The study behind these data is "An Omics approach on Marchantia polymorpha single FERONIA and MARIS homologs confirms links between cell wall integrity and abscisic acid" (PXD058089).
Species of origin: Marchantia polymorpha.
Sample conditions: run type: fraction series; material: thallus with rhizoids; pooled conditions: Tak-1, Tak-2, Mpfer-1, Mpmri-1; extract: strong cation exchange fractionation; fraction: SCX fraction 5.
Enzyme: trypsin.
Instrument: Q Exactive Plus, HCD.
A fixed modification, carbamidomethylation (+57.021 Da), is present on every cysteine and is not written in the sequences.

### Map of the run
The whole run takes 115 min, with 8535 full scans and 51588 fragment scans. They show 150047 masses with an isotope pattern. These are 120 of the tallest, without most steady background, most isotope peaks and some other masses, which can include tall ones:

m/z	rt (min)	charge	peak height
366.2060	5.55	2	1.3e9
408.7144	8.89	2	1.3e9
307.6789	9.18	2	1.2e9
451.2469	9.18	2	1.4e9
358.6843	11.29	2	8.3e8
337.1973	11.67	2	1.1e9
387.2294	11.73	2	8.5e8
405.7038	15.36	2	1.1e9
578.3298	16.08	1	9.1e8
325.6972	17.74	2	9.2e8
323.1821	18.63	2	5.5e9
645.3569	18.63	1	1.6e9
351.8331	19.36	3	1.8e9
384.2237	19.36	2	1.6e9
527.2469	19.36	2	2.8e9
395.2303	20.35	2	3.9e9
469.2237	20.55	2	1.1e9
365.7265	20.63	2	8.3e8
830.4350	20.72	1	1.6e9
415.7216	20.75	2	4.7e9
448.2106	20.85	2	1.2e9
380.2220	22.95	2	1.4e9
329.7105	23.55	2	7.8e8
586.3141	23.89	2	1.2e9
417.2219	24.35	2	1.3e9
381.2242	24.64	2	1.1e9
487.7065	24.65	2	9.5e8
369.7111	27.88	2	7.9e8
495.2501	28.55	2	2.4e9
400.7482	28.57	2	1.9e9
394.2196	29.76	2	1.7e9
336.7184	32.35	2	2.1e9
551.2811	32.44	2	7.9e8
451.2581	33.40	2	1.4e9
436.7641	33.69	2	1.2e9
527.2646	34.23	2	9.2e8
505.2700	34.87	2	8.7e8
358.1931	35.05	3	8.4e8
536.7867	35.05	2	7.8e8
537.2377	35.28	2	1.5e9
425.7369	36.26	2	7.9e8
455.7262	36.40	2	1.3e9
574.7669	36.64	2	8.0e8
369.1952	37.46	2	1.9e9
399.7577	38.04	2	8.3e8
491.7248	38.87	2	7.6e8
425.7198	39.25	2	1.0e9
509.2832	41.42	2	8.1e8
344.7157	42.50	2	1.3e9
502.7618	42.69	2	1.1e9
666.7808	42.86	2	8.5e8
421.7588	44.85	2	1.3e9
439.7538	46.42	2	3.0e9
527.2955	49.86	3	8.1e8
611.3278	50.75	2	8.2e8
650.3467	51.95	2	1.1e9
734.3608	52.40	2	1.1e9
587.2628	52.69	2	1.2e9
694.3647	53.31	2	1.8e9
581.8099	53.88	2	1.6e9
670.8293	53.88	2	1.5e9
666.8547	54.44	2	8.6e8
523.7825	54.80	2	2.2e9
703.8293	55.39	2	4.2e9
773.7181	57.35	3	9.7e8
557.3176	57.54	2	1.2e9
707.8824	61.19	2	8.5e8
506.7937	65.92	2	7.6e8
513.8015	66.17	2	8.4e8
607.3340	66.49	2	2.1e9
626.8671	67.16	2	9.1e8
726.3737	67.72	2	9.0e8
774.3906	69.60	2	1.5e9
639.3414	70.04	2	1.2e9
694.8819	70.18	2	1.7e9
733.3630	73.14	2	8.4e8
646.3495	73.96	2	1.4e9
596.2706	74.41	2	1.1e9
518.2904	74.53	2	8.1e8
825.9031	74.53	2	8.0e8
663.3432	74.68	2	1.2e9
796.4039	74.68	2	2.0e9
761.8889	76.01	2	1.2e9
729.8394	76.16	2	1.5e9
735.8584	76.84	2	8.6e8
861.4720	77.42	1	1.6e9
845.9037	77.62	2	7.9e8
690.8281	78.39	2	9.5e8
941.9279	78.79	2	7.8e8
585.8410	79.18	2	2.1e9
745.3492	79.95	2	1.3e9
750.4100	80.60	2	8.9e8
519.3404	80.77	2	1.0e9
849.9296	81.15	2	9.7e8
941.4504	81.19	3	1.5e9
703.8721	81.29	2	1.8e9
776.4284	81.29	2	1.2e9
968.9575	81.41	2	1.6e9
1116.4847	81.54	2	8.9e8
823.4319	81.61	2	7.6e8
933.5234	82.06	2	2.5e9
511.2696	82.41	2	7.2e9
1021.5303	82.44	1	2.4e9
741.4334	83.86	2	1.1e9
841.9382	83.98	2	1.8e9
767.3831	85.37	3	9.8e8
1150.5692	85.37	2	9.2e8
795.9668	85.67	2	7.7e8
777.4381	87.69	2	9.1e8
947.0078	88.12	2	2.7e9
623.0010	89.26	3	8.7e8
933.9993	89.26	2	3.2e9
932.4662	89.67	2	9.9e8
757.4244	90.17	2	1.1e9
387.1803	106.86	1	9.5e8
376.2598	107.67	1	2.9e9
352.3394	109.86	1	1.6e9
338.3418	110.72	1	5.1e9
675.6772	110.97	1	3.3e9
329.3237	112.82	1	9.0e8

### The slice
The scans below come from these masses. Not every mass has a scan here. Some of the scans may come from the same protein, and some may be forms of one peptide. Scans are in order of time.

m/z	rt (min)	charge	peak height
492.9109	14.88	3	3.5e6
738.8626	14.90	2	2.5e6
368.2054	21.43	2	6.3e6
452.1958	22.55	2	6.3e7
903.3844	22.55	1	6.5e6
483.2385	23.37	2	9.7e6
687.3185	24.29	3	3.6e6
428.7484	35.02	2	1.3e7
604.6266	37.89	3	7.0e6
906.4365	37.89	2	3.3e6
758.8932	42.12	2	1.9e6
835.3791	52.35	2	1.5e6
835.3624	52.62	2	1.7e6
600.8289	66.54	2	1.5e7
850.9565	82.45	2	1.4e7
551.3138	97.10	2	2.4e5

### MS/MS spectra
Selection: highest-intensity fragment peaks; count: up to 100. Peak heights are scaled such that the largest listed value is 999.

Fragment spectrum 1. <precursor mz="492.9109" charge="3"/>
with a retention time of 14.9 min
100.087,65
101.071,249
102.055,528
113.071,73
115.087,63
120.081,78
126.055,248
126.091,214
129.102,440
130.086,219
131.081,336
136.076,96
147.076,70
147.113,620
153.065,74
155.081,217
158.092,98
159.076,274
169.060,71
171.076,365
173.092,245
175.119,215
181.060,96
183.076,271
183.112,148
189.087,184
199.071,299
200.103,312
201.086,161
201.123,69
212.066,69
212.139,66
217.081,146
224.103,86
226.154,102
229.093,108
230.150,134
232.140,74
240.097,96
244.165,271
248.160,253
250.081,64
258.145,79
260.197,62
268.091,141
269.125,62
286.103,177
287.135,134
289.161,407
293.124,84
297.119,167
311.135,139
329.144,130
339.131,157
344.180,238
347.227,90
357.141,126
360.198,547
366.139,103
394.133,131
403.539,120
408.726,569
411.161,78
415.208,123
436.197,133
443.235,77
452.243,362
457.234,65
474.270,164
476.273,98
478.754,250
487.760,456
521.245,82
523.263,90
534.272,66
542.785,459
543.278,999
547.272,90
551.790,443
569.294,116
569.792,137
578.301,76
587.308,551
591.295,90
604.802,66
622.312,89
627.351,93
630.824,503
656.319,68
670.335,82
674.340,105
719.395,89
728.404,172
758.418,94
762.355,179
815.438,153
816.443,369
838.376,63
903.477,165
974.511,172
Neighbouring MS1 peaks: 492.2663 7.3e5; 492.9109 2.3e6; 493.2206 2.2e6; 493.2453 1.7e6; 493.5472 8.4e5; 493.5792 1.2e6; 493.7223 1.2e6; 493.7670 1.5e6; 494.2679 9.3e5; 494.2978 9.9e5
Suggested sequence: ESSAQASPKDEVTK, probability 99%
Protein: Uncharacterized protein (AXG93_1154s1460, A0A176WTT7)
Peaks accounted for: 147.113 y1, 248.160 y2, 347.227 y3, 476.273 y4, 591.295 y5, 719.395 y6, 360.198 y6 2+, 816.443 y7, 408.726 y7 2+, 903.477 y8, 452.243 y8 2+, 974.511 y9, 487.760 y9 2+, 551.790 y10 2+, 587.308 y11 2+, 630.824 y12 2+, 674.340 y13 2+, 217.081 b2, 129.102 y1-H2O, 130.086 y1-NH3, 230.150 y2-H2O, 443.235 y8-H2O 2+, 478.754 y9-H2O 2+, 542.785 y10-H2O 2+, 543.278 y10-NH3 2+, 578.301 y11-H2O 2+, 622.312 y12-NH3 2+, 199.071 b2-H2O, 286.103 b3-H2O, 357.141 b4-H2O, 102.055 a1, 189.087 a2, 131.081 int(SA-CO), 159.076 int(SA), 183.112 int(VT-H2O), 200.103 int(AQ), 201.123 int(VT), 226.154 int(PK), 269.125 int(SAQ-H2O), 287.135 int(SAQ), 569.294 int(PKDEV), 670.335 int(PKDEVT), 101.071 Q immonium

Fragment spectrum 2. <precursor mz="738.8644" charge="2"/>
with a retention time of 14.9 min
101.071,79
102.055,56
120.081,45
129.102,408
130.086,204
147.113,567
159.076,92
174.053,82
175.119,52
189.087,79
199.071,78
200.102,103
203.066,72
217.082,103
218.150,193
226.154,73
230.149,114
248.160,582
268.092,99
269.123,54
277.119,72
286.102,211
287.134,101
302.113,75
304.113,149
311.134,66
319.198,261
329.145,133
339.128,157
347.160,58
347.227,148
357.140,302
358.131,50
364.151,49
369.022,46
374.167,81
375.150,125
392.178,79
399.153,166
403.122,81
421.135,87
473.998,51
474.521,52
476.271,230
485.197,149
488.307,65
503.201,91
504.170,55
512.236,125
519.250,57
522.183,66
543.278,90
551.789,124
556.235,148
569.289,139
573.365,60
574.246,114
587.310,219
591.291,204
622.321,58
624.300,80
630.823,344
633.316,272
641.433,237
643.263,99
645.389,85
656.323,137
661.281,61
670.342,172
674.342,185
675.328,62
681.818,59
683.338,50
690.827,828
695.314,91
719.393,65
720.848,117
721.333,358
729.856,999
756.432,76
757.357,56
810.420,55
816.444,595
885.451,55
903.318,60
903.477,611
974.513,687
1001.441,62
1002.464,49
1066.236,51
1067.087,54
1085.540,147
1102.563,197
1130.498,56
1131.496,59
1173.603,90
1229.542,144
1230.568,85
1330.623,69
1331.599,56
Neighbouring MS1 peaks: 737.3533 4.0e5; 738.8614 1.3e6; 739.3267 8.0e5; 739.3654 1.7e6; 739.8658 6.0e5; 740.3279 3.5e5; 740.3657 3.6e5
Same neutral mass as scan 1, in a different charge state and at about the same time. Recurring here: that scan's y6, y7, y8, y9, y10 2+, y11 2+, y12 2+ and y13 2+.
Suggested sequence: ESSAQASPKDEVTK, probability 99%
Protein: Uncharacterized protein (AXG93_1154s1460, A0A176WTT7)
Peaks accounted for: 147.113 y1, 248.160 y2, 347.227 y3, 476.271 y4, 591.291 y5, 719.393 y6, 816.444 y7, 903.477 y8, 974.513 y9, 1102.563 y10, 551.789 y10 2+, 1173.603 y11, 587.310 y11 2+, 630.823 y12 2+, 674.342 y13 2+, 217.082 b2, 304.113 b3, 375.150 b4, 574.246 b6, 661.281 b7, 1001.441 b10, 1130.498 b11, 1330.623 b13, 129.102 y1-H2O, 130.086 y1-NH3, 230.149 y2-H2O, 1085.540 y10-NH3, 543.278 y10-NH3 2+, 199.071 b2-H2O, 286.102 b3-H2O, 357.140 b4-H2O, 485.197 b5-H2O, 556.235 b6-H2O, 643.263 b7-H2O, 102.055 a1, 189.087 a2, 729.856 precursor-H2O 2+, 159.076 int(SA), 200.102 int(AQ), 226.154 int(PK), 269.123 int(SAQ-H2O), 287.134 int(SAQ), 374.167 int(SSAQ), 569.289 int(PKDEV), 670.342 int(PKDEVT), 101.071 Q immonium, 1131.496 b11 13C

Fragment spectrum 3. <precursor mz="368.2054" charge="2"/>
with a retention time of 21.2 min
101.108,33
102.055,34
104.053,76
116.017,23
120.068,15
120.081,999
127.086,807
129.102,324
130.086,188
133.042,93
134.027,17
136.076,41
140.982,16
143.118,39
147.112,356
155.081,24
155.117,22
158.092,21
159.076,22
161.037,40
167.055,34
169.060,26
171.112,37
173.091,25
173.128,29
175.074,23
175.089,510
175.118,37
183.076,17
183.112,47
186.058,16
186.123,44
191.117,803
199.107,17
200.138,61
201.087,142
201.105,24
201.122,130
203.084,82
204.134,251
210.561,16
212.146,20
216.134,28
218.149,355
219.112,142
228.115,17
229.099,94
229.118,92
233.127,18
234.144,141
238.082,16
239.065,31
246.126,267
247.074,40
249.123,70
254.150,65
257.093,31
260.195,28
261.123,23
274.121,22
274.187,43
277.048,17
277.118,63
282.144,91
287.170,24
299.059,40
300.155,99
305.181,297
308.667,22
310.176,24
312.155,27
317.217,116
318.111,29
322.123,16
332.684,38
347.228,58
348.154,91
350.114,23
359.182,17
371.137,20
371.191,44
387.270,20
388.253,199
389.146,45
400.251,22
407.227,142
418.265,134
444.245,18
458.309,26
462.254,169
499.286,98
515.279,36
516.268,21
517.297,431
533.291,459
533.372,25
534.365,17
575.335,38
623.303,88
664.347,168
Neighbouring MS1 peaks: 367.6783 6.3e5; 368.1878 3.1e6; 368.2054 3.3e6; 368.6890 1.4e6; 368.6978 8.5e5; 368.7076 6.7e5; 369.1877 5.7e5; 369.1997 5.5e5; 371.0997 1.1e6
Suggested sequence: AFEAVAK, probability 99%
Protein: Uncharacterized protein (AXG93_1154s1460, A0A176WTT7)
Peaks accounted for: 147.112 y1, 218.149 y2, 317.217 y3, 388.253 y4, 517.297 y5, 332.684 y6 2+, 219.112 b2, 348.154 b3, 129.102 y1-H2O, 130.086 y1-NH3, 200.138 y2-H2O, 201.122 y2-NH3, 499.286 y5-H2O, 191.117 a2, 282.144 int(EAV-H2O), 300.155 int(EAV), 371.191 int(EAVA), 101.108 K immonium, 102.055 E immonium, 120.081 F immonium

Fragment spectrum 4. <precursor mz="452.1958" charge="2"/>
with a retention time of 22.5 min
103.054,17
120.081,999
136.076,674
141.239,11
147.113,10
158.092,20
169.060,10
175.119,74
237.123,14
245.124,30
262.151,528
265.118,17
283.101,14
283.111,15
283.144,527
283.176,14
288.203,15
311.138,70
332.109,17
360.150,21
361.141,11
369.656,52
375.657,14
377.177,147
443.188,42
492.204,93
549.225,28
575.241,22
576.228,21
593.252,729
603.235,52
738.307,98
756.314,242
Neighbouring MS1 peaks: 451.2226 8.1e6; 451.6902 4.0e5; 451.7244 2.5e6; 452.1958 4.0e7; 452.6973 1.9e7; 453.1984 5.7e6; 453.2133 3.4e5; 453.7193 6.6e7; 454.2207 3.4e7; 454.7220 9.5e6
Suggested sequence: FYTDDSR, probability 99%
Protein: NTF2 domain-containing protein (AXG93_1593s1500, A0A176WNK1)
Peaks accounted for: 175.119 y1, 262.151 y2, 377.177 y3, 492.204 y4, 593.252 y5, 756.314 y6, 311.138 b2, 158.092 y1-NH3, 245.124 y2-NH3, 360.150 y3-NH3, 575.241 y5-H2O, 576.228 y5-NH3, 738.307 y6-H2O, 369.656 y6-H2O 2+, 283.144 a2, 443.188 precursor-H2O 2+, 237.123 int(YT-CO), 265.118 int(YT), 332.109 int(TDD), 120.081 F immonium, 136.076 Y immonium

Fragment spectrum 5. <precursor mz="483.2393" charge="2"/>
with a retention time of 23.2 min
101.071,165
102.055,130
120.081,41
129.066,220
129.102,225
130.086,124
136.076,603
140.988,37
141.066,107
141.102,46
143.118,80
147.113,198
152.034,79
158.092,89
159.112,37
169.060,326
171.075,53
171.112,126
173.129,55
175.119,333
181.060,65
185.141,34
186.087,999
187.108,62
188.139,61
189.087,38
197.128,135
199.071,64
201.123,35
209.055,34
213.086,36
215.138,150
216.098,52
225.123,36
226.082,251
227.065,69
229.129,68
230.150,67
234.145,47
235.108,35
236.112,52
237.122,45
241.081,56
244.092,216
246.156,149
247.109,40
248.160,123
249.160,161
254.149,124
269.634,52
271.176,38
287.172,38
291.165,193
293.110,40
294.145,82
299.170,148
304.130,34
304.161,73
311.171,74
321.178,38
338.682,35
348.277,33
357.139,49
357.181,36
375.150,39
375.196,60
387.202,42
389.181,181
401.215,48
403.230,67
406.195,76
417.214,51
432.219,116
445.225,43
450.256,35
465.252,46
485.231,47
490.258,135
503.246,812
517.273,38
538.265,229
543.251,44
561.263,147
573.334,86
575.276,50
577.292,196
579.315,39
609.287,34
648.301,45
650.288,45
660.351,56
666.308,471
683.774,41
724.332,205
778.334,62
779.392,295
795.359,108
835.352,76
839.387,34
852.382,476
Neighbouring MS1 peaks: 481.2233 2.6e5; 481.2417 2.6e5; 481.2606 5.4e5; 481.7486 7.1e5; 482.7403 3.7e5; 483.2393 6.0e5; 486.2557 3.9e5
Suggested sequence: LGQEYEAR, probability 98%
Protein: Uncharacterized protein (AXG93_1154s1460, A0A176WTT7)
Peaks accounted for: 175.119 y1, 246.156 y2, 375.196 y3, 538.265 y4, 269.634 y4 2+, 795.359 y6, 852.382 y7, 171.112 b2, 299.170 b3, 158.092 y1-NH3, 229.129 y2-NH3, 357.181 y3-H2O, 778.334 y6-NH3, 389.181 y6-H2O 2+, 835.352 y7-NH3, 143.118 a2, 271.176 a3, 101.071 Q immonium, 102.055 E immonium, 136.076 Y immonium

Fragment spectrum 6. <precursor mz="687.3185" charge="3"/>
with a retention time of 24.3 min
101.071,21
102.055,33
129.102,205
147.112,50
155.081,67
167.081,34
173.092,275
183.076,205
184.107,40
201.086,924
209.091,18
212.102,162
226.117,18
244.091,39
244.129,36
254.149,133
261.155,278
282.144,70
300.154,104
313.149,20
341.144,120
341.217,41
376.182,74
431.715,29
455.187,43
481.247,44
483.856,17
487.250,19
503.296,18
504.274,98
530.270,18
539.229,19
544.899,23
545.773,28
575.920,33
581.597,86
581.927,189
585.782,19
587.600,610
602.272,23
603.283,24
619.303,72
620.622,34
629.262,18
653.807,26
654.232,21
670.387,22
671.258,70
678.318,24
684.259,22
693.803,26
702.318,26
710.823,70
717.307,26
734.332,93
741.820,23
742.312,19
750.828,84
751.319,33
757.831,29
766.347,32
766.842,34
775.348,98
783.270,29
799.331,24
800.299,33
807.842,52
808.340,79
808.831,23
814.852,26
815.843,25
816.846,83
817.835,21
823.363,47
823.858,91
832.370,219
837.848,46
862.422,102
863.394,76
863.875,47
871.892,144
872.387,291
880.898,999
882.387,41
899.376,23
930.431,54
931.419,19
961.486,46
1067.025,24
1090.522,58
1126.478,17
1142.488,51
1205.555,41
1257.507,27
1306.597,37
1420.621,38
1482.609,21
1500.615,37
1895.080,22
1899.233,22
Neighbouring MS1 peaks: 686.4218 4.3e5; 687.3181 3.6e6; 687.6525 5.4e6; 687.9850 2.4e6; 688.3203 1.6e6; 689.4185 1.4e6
Suggested sequence: EAVPNENTDEVKDDKDNK, probability 99%
Protein: Uncharacterized protein (AXG93_1154s1460, A0A176WTT7)
Peaks accounted for: 147.112 y1, 261.155 y2, 376.182 y3, 504.274 y4, 619.303 y5, 734.332 y6, 862.422 y7, 431.715 y7 2+, 961.486 y8, 481.247 y8 2+, 1090.522 y9, 545.773 y9 2+, 1205.555 y10, 603.283 y10 2+, 1306.597 y11, 653.807 y11 2+, 710.823 y12 2+, 775.348 y13 2+, 832.370 y14 2+, 880.898 y15 2+, 587.600 y15 3+, 930.431 y16 2+, 620.622 y16 3+, 201.086 b2, 300.154 b3, 129.102 y1-H2O, 244.129 y2-NH3, 487.250 y4-NH3, 602.272 y5-NH3, 717.307 y6-NH3, 702.318 y12-NH3 2+, 766.347 y13-H2O 2+, 766.842 y13-NH3 2+, 823.363 y14-H2O 2+, 823.858 y14-NH3 2+, 871.892 y15-H2O 2+, 872.387 y15-NH3 2+, 183.076 b2-H2O, 282.144 b3-H2O, 102.055 a1, 173.092 a2, 184.107 int(PN-CO), 212.102 int(PN), 244.091 int(NE), 341.144 int(PNE), 455.187 int(PNEN), 671.258 int(PNENTD)

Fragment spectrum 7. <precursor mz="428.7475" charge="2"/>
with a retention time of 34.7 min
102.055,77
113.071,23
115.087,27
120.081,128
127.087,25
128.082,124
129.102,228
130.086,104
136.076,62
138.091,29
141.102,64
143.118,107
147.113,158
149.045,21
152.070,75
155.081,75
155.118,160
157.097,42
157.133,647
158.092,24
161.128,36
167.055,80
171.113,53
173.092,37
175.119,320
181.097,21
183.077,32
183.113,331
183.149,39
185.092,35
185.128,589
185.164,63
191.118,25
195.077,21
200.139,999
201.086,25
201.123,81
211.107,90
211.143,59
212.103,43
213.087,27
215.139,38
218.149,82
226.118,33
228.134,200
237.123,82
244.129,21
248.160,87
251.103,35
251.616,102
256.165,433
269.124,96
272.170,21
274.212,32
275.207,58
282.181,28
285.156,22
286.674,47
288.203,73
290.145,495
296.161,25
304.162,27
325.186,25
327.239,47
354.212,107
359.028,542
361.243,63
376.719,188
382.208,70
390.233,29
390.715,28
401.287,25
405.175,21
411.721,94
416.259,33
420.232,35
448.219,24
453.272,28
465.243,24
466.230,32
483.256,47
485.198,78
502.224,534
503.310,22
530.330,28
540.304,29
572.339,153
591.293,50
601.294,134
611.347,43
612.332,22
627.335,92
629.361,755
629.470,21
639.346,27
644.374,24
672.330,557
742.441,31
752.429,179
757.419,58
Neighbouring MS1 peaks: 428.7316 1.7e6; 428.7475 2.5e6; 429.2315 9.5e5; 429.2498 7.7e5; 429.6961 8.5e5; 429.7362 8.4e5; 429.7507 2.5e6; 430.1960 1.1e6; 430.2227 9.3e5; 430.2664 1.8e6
Suggested sequence: NLGPNLTK, probability 99%
Protein: Uncharacterized protein (AXG93_1154s1460, A0A176WTT7)
Peaks accounted for: 147.113 y1, 248.160 y2, 361.243 y3, 572.339 y5, 286.674 y5 2+, 629.361 y6, 742.441 y7, 228.134 b2, 285.156 b3, 382.208 b4, 129.102 y1-H2O, 130.086 y1-NH3, 611.347 y6-H2O, 612.332 y6-NH3, 211.107 b2-NH3, 200.139 a2, 354.212 a4, 420.232 precursor-NH3 2+, 269.124 int(GPN), 325.186 int(PNL)

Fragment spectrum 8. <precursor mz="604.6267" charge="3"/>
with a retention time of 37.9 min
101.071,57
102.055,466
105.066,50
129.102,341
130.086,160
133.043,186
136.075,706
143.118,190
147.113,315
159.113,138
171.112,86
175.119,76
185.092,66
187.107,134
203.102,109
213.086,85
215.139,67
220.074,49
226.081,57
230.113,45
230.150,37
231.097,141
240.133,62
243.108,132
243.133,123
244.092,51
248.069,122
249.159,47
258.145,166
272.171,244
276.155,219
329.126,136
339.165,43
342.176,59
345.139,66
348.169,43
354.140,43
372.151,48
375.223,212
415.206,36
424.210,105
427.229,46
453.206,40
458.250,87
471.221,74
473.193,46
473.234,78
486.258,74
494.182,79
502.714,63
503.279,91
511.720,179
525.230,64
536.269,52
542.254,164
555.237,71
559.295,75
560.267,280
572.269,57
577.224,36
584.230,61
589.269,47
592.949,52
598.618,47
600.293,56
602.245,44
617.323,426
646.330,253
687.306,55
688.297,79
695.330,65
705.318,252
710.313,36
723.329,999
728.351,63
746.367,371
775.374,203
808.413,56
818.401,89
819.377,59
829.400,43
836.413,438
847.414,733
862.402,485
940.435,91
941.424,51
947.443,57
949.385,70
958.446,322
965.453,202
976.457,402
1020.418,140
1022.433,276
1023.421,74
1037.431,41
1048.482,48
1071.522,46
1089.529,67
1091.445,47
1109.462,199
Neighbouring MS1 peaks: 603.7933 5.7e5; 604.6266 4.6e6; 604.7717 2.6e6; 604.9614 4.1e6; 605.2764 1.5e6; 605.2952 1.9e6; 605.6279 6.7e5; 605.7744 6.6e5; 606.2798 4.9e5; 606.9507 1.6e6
Suggested sequence: KTQDSYLETENQVEK, probability 99%
Protein: Uncharacterized protein (AXG93_1154s1460, A0A176WTT7)
Peaks accounted for: 147.113 y1, 276.155 y2, 375.223 y3, 503.279 y4, 617.323 y5, 746.367 y6, 847.414 y7, 424.210 y7 2+, 976.457 y8, 230.150 b2, 473.234 b4, 560.267 b5, 723.329 b6, 836.413 b7, 965.453 b8, 129.102 y1-H2O, 130.086 y1-NH3, 258.145 y2-H2O, 486.258 y4-NH3, 600.293 y5-NH3, 728.351 y6-H2O, 829.400 y7-H2O, 415.206 y7-H2O 2+, 958.446 y8-H2O, 1071.522 y9-H2O, 536.269 y9-H2O 2+, 542.254 b5-H2O, 705.318 b6-H2O, 818.401 b7-H2O, 947.443 b8-H2O, 589.269 b10-H2O 2+, 695.330 a6, 808.413 a7, 598.618 precursor-H2O 3+, 203.102 int(ET-CO), 213.086 int(ET-H2O), 215.139 int(LE-CO), 230.113 int(TQ), 231.097 int(ET), 243.108 int(NQ), 243.133 int(LE), 244.092 int(QD), 342.176 int(NQV), 345.139 int(TQD), 354.140 int(ENQ-H2O), 372.151 int(ENQ), 471.221 int(ENQV), 101.071 Q immonium, 102.055 E immonium, 136.075 Y immonium
Probable co-eluting peptide: VSCSESTWPR, 2+, precursor 604.77. Ions: 175.119 y1, 187.107 b2, 272.171 y2, 458.250 y3, 559.295 y4, 646.330 y5, 775.374 y6, 862.402 y7, 1022.433 y8, 1109.462 y9

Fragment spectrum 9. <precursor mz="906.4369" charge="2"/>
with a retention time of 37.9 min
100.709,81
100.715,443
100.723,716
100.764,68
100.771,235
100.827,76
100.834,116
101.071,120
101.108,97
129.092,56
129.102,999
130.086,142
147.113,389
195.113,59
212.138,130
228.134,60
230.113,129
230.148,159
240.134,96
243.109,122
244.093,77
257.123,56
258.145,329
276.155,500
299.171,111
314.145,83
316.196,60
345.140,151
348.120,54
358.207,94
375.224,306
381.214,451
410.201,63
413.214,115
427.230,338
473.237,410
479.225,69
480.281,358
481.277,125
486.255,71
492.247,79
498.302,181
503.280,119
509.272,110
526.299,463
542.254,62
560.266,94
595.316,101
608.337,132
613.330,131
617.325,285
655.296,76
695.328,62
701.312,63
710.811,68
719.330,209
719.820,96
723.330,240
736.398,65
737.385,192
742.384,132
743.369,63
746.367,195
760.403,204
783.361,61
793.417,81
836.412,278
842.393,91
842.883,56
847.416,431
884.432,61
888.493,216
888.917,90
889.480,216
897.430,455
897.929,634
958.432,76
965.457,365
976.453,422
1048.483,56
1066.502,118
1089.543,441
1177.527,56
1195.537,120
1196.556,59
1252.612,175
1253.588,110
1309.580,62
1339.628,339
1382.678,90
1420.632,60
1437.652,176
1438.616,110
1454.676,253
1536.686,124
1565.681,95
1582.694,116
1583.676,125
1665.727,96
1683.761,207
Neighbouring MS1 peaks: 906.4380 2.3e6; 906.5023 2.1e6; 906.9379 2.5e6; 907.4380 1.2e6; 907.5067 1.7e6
Same neutral mass as scan 8, at another charge and at about the same time. Recurring here: that scan's y1, y2, y3, y4, y5, y6, y7 and y8.
Suggested sequence: KTQDSYLETENQVEK, probability 99%
Protein: Uncharacterized protein (AXG93_1154s1460, A0A176WTT7)
Peaks accounted for: 147.113 y1, 276.155 y2, 375.224 y3, 503.280 y4, 617.325 y5, 746.367 y6, 847.416 y7, 976.453 y8, 1089.543 y9, 1252.612 y10, 1339.628 y11, 1454.676 y12, 1582.694 y13, 1683.761 y14, 842.393 y14 2+, 230.148 b2, 358.207 b3, 473.237 b4, 560.266 b5, 723.330 b6, 836.412 b7, 965.457 b8, 1066.502 b9, 1195.537 b10, 1309.580 b11, 655.296 b11 2+, 1437.652 b12, 719.330 b12 2+, 1665.727 b14, 129.102 y1-H2O, 130.086 y1-NH3, 258.145 y2-H2O, 486.255 y4-NH3, 958.432 y8-H2O, 1565.681 y13-NH3, 783.361 y13-NH3 2+, 212.138 b2-H2O, 542.254 b5-H2O, 410.201 b7-NH3 2+, 1048.483 b9-H2O, 1177.527 b10-H2O, 1420.632 b12-NH3, 710.811 b12-NH3 2+, 101.108 a1, 897.430 precursor-H2O 2+, 897.929 precursor-NH3 2+, 228.134 int(QV), 230.113 int(TQ), 243.109 int(NQ), 244.093 int(QD), 345.140 int(TQD), 101.071 Q immonium

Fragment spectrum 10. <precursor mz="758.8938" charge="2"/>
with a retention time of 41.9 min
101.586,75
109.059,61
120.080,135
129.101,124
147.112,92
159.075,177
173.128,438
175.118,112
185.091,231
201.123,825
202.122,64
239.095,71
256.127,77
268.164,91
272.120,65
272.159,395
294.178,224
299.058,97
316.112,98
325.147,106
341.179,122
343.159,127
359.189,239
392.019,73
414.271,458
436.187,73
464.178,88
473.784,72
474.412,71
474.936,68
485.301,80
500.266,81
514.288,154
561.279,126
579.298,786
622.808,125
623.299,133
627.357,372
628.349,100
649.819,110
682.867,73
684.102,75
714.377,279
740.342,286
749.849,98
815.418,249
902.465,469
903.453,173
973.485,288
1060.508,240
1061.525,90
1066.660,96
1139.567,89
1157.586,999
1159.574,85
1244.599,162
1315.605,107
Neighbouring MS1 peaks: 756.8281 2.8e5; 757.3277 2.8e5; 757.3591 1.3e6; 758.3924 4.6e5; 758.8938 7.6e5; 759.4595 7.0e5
Suggested sequence: SLASPSASTSPVAANR selected as M+1, probability 90%
Protein: Uncharacterized protein (AXG93_522s1070, A0A176VX23)
Peaks accounted for: 175.118 y1, 627.357 y6, 714.377 y7, 815.418 y8, 902.465 y9, 973.485 y10, 1157.586 y12, 579.298 y12 2+, 1244.599 y13, 622.808 y13 2+, 201.123 b2, 272.159 b3, 359.189 b4, 1139.567 y12-H2O, 649.819 y14-NH3 2+, 341.179 b4-H2O, 173.128 a2, 159.075 int(AS), 185.091 int(SP), 256.127 int(ASP), 268.164 int(PVA), 272.120 int(SPS), 343.159 int(ASPS)

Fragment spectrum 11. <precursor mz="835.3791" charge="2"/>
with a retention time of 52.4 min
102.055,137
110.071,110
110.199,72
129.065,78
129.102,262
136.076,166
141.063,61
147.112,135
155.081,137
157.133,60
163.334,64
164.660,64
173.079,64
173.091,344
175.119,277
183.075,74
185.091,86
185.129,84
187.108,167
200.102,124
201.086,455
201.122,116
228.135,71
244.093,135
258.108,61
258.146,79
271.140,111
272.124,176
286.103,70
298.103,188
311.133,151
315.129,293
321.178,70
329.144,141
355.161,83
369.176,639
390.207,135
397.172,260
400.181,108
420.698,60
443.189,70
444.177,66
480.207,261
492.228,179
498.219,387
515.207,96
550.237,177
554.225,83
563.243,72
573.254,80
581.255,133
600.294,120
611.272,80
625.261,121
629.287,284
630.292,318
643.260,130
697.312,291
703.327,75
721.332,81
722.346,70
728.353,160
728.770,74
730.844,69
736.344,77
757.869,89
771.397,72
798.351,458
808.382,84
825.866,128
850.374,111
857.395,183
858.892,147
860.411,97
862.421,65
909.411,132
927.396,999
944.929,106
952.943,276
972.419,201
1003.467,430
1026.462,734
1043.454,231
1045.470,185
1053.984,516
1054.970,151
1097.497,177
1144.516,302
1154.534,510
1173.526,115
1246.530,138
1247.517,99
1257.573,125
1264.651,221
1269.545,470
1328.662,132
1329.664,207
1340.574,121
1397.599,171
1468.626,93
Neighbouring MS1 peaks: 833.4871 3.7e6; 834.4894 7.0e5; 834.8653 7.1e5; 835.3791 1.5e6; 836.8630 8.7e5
Suggested sequence: AEAGADGAVETFCSQR selected as M+1, probability 90%
Protein: NTF2 domain-containing protein (AXG93_1593s1500, A0A176WNK1)
Peaks accounted for: 175.119 y1, 390.207 y3, 550.237 y4, 697.312 y5, 798.351 y6, 927.396 y7, 1026.462 y8, 1097.497 y9, 1154.534 y10, 1269.545 y11, 1340.574 y12, 1397.599 y13, 1468.626 y14, 201.086 b2, 272.124 b3, 329.144 b4, 400.181 b5, 515.207 b6, 643.260 b8, 972.419 b11, 183.075 b2-H2O, 311.133 b4-H2O, 554.225 b7-H2O, 625.261 b8-H2O, 173.091 a2, 825.866 precursor-H2O 2+, 200.102 int(AGA), 244.093 int(GAD), 258.108 int(EAG), 315.129 int(AGAD), 102.055 E immonium

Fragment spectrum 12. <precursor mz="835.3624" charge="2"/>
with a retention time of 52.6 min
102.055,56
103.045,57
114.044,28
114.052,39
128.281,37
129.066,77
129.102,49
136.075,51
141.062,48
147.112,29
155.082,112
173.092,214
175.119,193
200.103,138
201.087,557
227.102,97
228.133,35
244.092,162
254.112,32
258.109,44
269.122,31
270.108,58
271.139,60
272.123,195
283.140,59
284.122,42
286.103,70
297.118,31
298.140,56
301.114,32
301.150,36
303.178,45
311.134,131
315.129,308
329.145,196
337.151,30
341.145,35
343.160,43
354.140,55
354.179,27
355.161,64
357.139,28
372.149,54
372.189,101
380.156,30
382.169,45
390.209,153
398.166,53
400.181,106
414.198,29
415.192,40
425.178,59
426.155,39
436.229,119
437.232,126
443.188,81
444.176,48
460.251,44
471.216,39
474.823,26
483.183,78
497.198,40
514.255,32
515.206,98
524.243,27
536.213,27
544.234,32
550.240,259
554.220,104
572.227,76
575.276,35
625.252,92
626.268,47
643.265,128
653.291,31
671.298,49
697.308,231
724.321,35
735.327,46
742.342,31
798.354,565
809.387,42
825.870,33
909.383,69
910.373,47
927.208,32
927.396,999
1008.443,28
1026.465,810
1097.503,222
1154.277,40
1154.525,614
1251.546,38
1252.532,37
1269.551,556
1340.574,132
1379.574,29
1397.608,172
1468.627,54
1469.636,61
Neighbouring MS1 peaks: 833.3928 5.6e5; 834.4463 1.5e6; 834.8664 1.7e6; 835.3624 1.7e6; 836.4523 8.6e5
Suggested sequence: AEAGADGAVETFCSQR selected as M+1, probability 90%
Protein: NTF2 domain-containing protein (AXG93_1593s1500, A0A176WNK1)
Peaks accounted for: 175.119 y1, 303.178 y2, 390.209 y3, 550.240 y4, 697.308 y5, 798.354 y6, 927.396 y7, 1026.465 y8, 1097.503 y9, 1154.525 y10, 1269.551 y11, 1397.608 y13, 201.087 b2, 272.123 b3, 329.145 b4, 400.181 b5, 515.206 b6, 572.227 b7, 643.265 b8, 742.342 b9, 909.383 y7-H2O, 910.373 y7-NH3, 1251.546 y11-H2O, 1252.532 y11-NH3, 626.268 y11-H2O 2+, 254.112 b3-H2O, 311.134 b4-H2O, 382.169 b5-H2O, 497.198 b6-H2O, 554.220 b7-H2O, 625.252 b8-H2O, 724.321 b9-H2O, 173.092 a2, 301.150 a4, 372.189 a5, 544.234 a7, 129.066 int(AG), 200.103 int(AGA), 228.133 int(GAV), 244.092 int(GAD), 258.109 int(EAG), 301.114 int(GADG), 315.129 int(AGAD), 343.160 int(DGAV), 102.055 E immonium

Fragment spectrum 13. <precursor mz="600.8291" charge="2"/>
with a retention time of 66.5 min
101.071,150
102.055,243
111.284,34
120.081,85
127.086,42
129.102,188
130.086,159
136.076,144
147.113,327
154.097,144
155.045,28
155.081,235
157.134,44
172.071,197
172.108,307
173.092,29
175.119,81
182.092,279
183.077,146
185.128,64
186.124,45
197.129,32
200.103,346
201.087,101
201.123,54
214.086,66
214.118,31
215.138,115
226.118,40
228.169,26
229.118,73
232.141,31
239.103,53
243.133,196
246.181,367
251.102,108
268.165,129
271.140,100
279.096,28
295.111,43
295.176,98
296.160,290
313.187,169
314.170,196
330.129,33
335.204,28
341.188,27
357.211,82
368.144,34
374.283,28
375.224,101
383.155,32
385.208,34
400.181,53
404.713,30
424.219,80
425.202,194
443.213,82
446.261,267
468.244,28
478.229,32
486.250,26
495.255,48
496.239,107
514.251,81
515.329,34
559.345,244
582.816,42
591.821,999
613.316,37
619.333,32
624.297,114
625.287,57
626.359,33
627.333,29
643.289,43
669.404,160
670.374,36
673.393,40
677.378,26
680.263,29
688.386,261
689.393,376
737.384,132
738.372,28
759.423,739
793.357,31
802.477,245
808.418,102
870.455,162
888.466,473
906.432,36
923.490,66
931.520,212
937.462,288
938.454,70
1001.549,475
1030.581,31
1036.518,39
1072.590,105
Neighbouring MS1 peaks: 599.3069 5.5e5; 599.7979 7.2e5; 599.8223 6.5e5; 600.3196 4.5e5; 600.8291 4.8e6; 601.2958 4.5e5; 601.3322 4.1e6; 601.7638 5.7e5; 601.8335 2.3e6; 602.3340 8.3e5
Suggested sequence: QALEAELAEVK, probability 99%
Protein: Uncharacterized protein (AXG93_1154s1460, A0A176WTT7)
Peaks accounted for: 147.113 y1, 246.181 y2, 375.224 y3, 446.261 y4, 559.345 y5, 688.386 y6, 759.423 y7, 888.466 y8, 1001.549 y9, 1072.590 y10, 200.103 b2, 313.187 b3, 129.102 y1-H2O, 130.086 y1-NH3, 228.169 y2-H2O, 357.211 y3-H2O, 670.374 y6-H2O, 870.455 y8-H2O, 182.092 b2-H2O, 183.077 b2-NH3, 295.176 b3-H2O, 296.160 b3-NH3, 424.219 b4-H2O, 425.202 b4-NH3, 495.255 b5-H2O, 496.239 b5-NH3, 624.297 b6-H2O, 625.287 b6-NH3, 737.384 b7-H2O, 738.372 b7-NH3, 808.418 b8-H2O, 937.462 b9-H2O, 938.454 b9-NH3, 101.071 a1, 172.108 a2, 591.821 precursor-H2O 2+, 157.134 int(AL-CO), 173.092 int(EA-CO), 185.128 int(AL), 201.087 int(EA), 201.123 int(EV-CO), 215.138 int(LE-CO), 229.118 int(EV), 243.133 int(LE), 314.170 int(ALE), 330.129 int(EAE), 385.208 int(ALEA), 443.213 int(LEAE), 102.055 E immonium
Probable co-eluting peptide: GNVEISSGLLGR, 2+, precursor 601.33. Ions: 172.071 b2, 175.119 y1, 232.141 y2, 271.140 b3, 400.181 b4, 515.329 y5, 689.393 y7, 802.477 y8, 931.520 y9

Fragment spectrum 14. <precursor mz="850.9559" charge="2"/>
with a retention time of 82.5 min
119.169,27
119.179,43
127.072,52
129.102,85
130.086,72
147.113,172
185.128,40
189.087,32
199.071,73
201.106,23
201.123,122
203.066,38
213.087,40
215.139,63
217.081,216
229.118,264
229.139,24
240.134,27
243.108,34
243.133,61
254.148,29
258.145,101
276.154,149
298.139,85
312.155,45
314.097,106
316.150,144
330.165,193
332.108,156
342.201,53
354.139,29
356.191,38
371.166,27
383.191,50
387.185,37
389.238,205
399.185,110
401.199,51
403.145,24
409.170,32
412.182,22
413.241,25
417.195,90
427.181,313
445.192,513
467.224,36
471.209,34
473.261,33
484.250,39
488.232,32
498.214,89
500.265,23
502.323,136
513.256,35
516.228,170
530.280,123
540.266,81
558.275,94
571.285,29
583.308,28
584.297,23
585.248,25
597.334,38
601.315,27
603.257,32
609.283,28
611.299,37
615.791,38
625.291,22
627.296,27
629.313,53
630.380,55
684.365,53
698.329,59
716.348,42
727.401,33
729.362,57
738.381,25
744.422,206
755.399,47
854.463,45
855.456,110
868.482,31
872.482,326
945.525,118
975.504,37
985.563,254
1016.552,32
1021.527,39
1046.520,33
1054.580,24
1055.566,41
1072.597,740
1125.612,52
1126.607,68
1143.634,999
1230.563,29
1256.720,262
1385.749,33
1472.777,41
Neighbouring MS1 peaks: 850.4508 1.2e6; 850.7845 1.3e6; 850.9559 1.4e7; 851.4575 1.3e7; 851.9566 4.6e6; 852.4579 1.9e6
Suggested sequence: LDSEIASLQNQILEK, probability 99%
Protein: Uncharacterized protein (AXG93_1154s1460, A0A176WTT7)
Peaks accounted for: 147.113 y1, 276.154 y2, 389.238 y3, 502.323 y4, 630.380 y5, 744.422 y6, 872.482 y7, 985.563 y8, 1072.597 y9, 1143.634 y10, 1256.720 y11, 1385.749 y12, 229.118 b2, 316.150 b3, 445.192 b4, 558.275 b5, 629.313 b6, 716.348 b7, 129.102 y1-H2O, 130.086 y1-NH3, 258.145 y2-H2O, 727.401 y6-NH3, 854.463 y7-H2O, 855.456 y7-NH3, 1054.580 y9-H2O, 1055.566 y9-NH3, 1126.607 y10-NH3, 298.139 b3-H2O, 427.181 b4-H2O, 540.266 b5-H2O, 611.299 b6-H2O, 698.329 b7-H2O, 201.123 a2, 417.195 a4, 530.280 a5, 601.315 a6, 185.128 int(IA), 189.087 int(SE-CO), 199.071 int(SE-H2O), 203.066 int(DS), 215.139 int(EI-CO), 217.081 int(SE), 243.108 int(QN), 243.133 int(EI), 312.155 int(SEI-H2O), 314.097 int(DSE-H2O), 330.165 int(SEI), 332.108 int(DSE), 356.191 int(LQN), 371.166 int(QNQ), 401.199 int(SEIA), 484.250 int(LQNQ)

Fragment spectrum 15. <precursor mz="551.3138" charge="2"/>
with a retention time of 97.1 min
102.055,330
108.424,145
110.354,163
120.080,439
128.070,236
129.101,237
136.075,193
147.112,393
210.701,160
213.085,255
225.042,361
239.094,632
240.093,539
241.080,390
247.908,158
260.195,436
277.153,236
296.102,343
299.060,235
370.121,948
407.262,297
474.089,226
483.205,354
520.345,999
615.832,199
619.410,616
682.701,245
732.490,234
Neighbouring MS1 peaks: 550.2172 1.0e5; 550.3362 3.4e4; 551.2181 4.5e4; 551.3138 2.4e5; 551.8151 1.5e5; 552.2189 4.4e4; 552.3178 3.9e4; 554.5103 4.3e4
Suggested sequence: (-17.03)-QEELVLFLK, probability 99%
Protein: Uncharacterized protein (AXG93_1154s1460, A0A176WTT7)
Peaks accounted for: 147.112 y1, 260.195 y2, 407.262 y3, 520.345 y4, 619.410 y5, 732.490 y6, 241.080 b2, 370.121 b3, 483.205 b4, 129.101 y1-H2O, 213.085 a2, 102.055 E immonium, 120.080 F immonium

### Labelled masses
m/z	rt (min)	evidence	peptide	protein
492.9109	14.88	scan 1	ESSAQASPKDEVTK	Uncharacterized protein (A0A176WTT7)
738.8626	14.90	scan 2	ESSAQASPKDEVTK	Uncharacterized protein (A0A176WTT7)
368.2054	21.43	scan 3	AFEAVAK	Uncharacterized protein (A0A176WTT7)
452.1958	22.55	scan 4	FYTDDSR	NTF2 domain-containing protein (A0A176WNK1)
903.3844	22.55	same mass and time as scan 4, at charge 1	FYTDDSR	NTF2 domain-containing protein (A0A176WNK1)
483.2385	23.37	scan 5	LGQEYEAR	Uncharacterized protein (A0A176WTT7)
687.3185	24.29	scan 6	EAVPNENTDEVKDDKDNK	Uncharacterized protein (A0A176WTT7)
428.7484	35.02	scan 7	NLGPNLTK	Uncharacterized protein (A0A176WTT7)
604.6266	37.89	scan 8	KTQDSYLETENQVEK	Uncharacterized protein (A0A176WTT7)
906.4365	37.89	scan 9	KTQDSYLETENQVEK	Uncharacterized protein (A0A176WTT7)
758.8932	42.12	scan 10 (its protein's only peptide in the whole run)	SLASPSASTSPVAANR selected as M+1	Uncharacterized protein (A0A176VX23) (rests on one peptide)
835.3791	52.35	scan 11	AEAGADGAVETFCSQR selected as M+1	NTF2 domain-containing protein (A0A176WNK1)
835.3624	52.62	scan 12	AEAGADGAVETFCSQR selected as M+1	NTF2 domain-containing protein (A0A176WNK1)
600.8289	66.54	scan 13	QALEAELAEVK	Uncharacterized protein (A0A176WTT7)
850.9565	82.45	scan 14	LDSEIASLQNQILEK	Uncharacterized protein (A0A176WTT7)
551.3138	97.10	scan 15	(-17.03)-QEELVLFLK	Uncharacterized protein (A0A176WTT7)

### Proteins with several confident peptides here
- Scans 1, 2, 3, 5, 6, 7, 8, 9, 13, 14 and 15: 9 peptides of Uncharacterized protein (AXG93_1154s1460, A0A176WTT7). These scans cover residues 18-25, 250-264, 384-394, 494-502, 539-553, 586-600, 645-658 and 665-682 of its 706 residues.
- Scans 4, 11 and 12: 2 peptides of NTF2 domain-containing protein (AXG93_1593s1500, A0A176WNK1). These scans cover residues 40-46 and 50-65 of its 523 residues.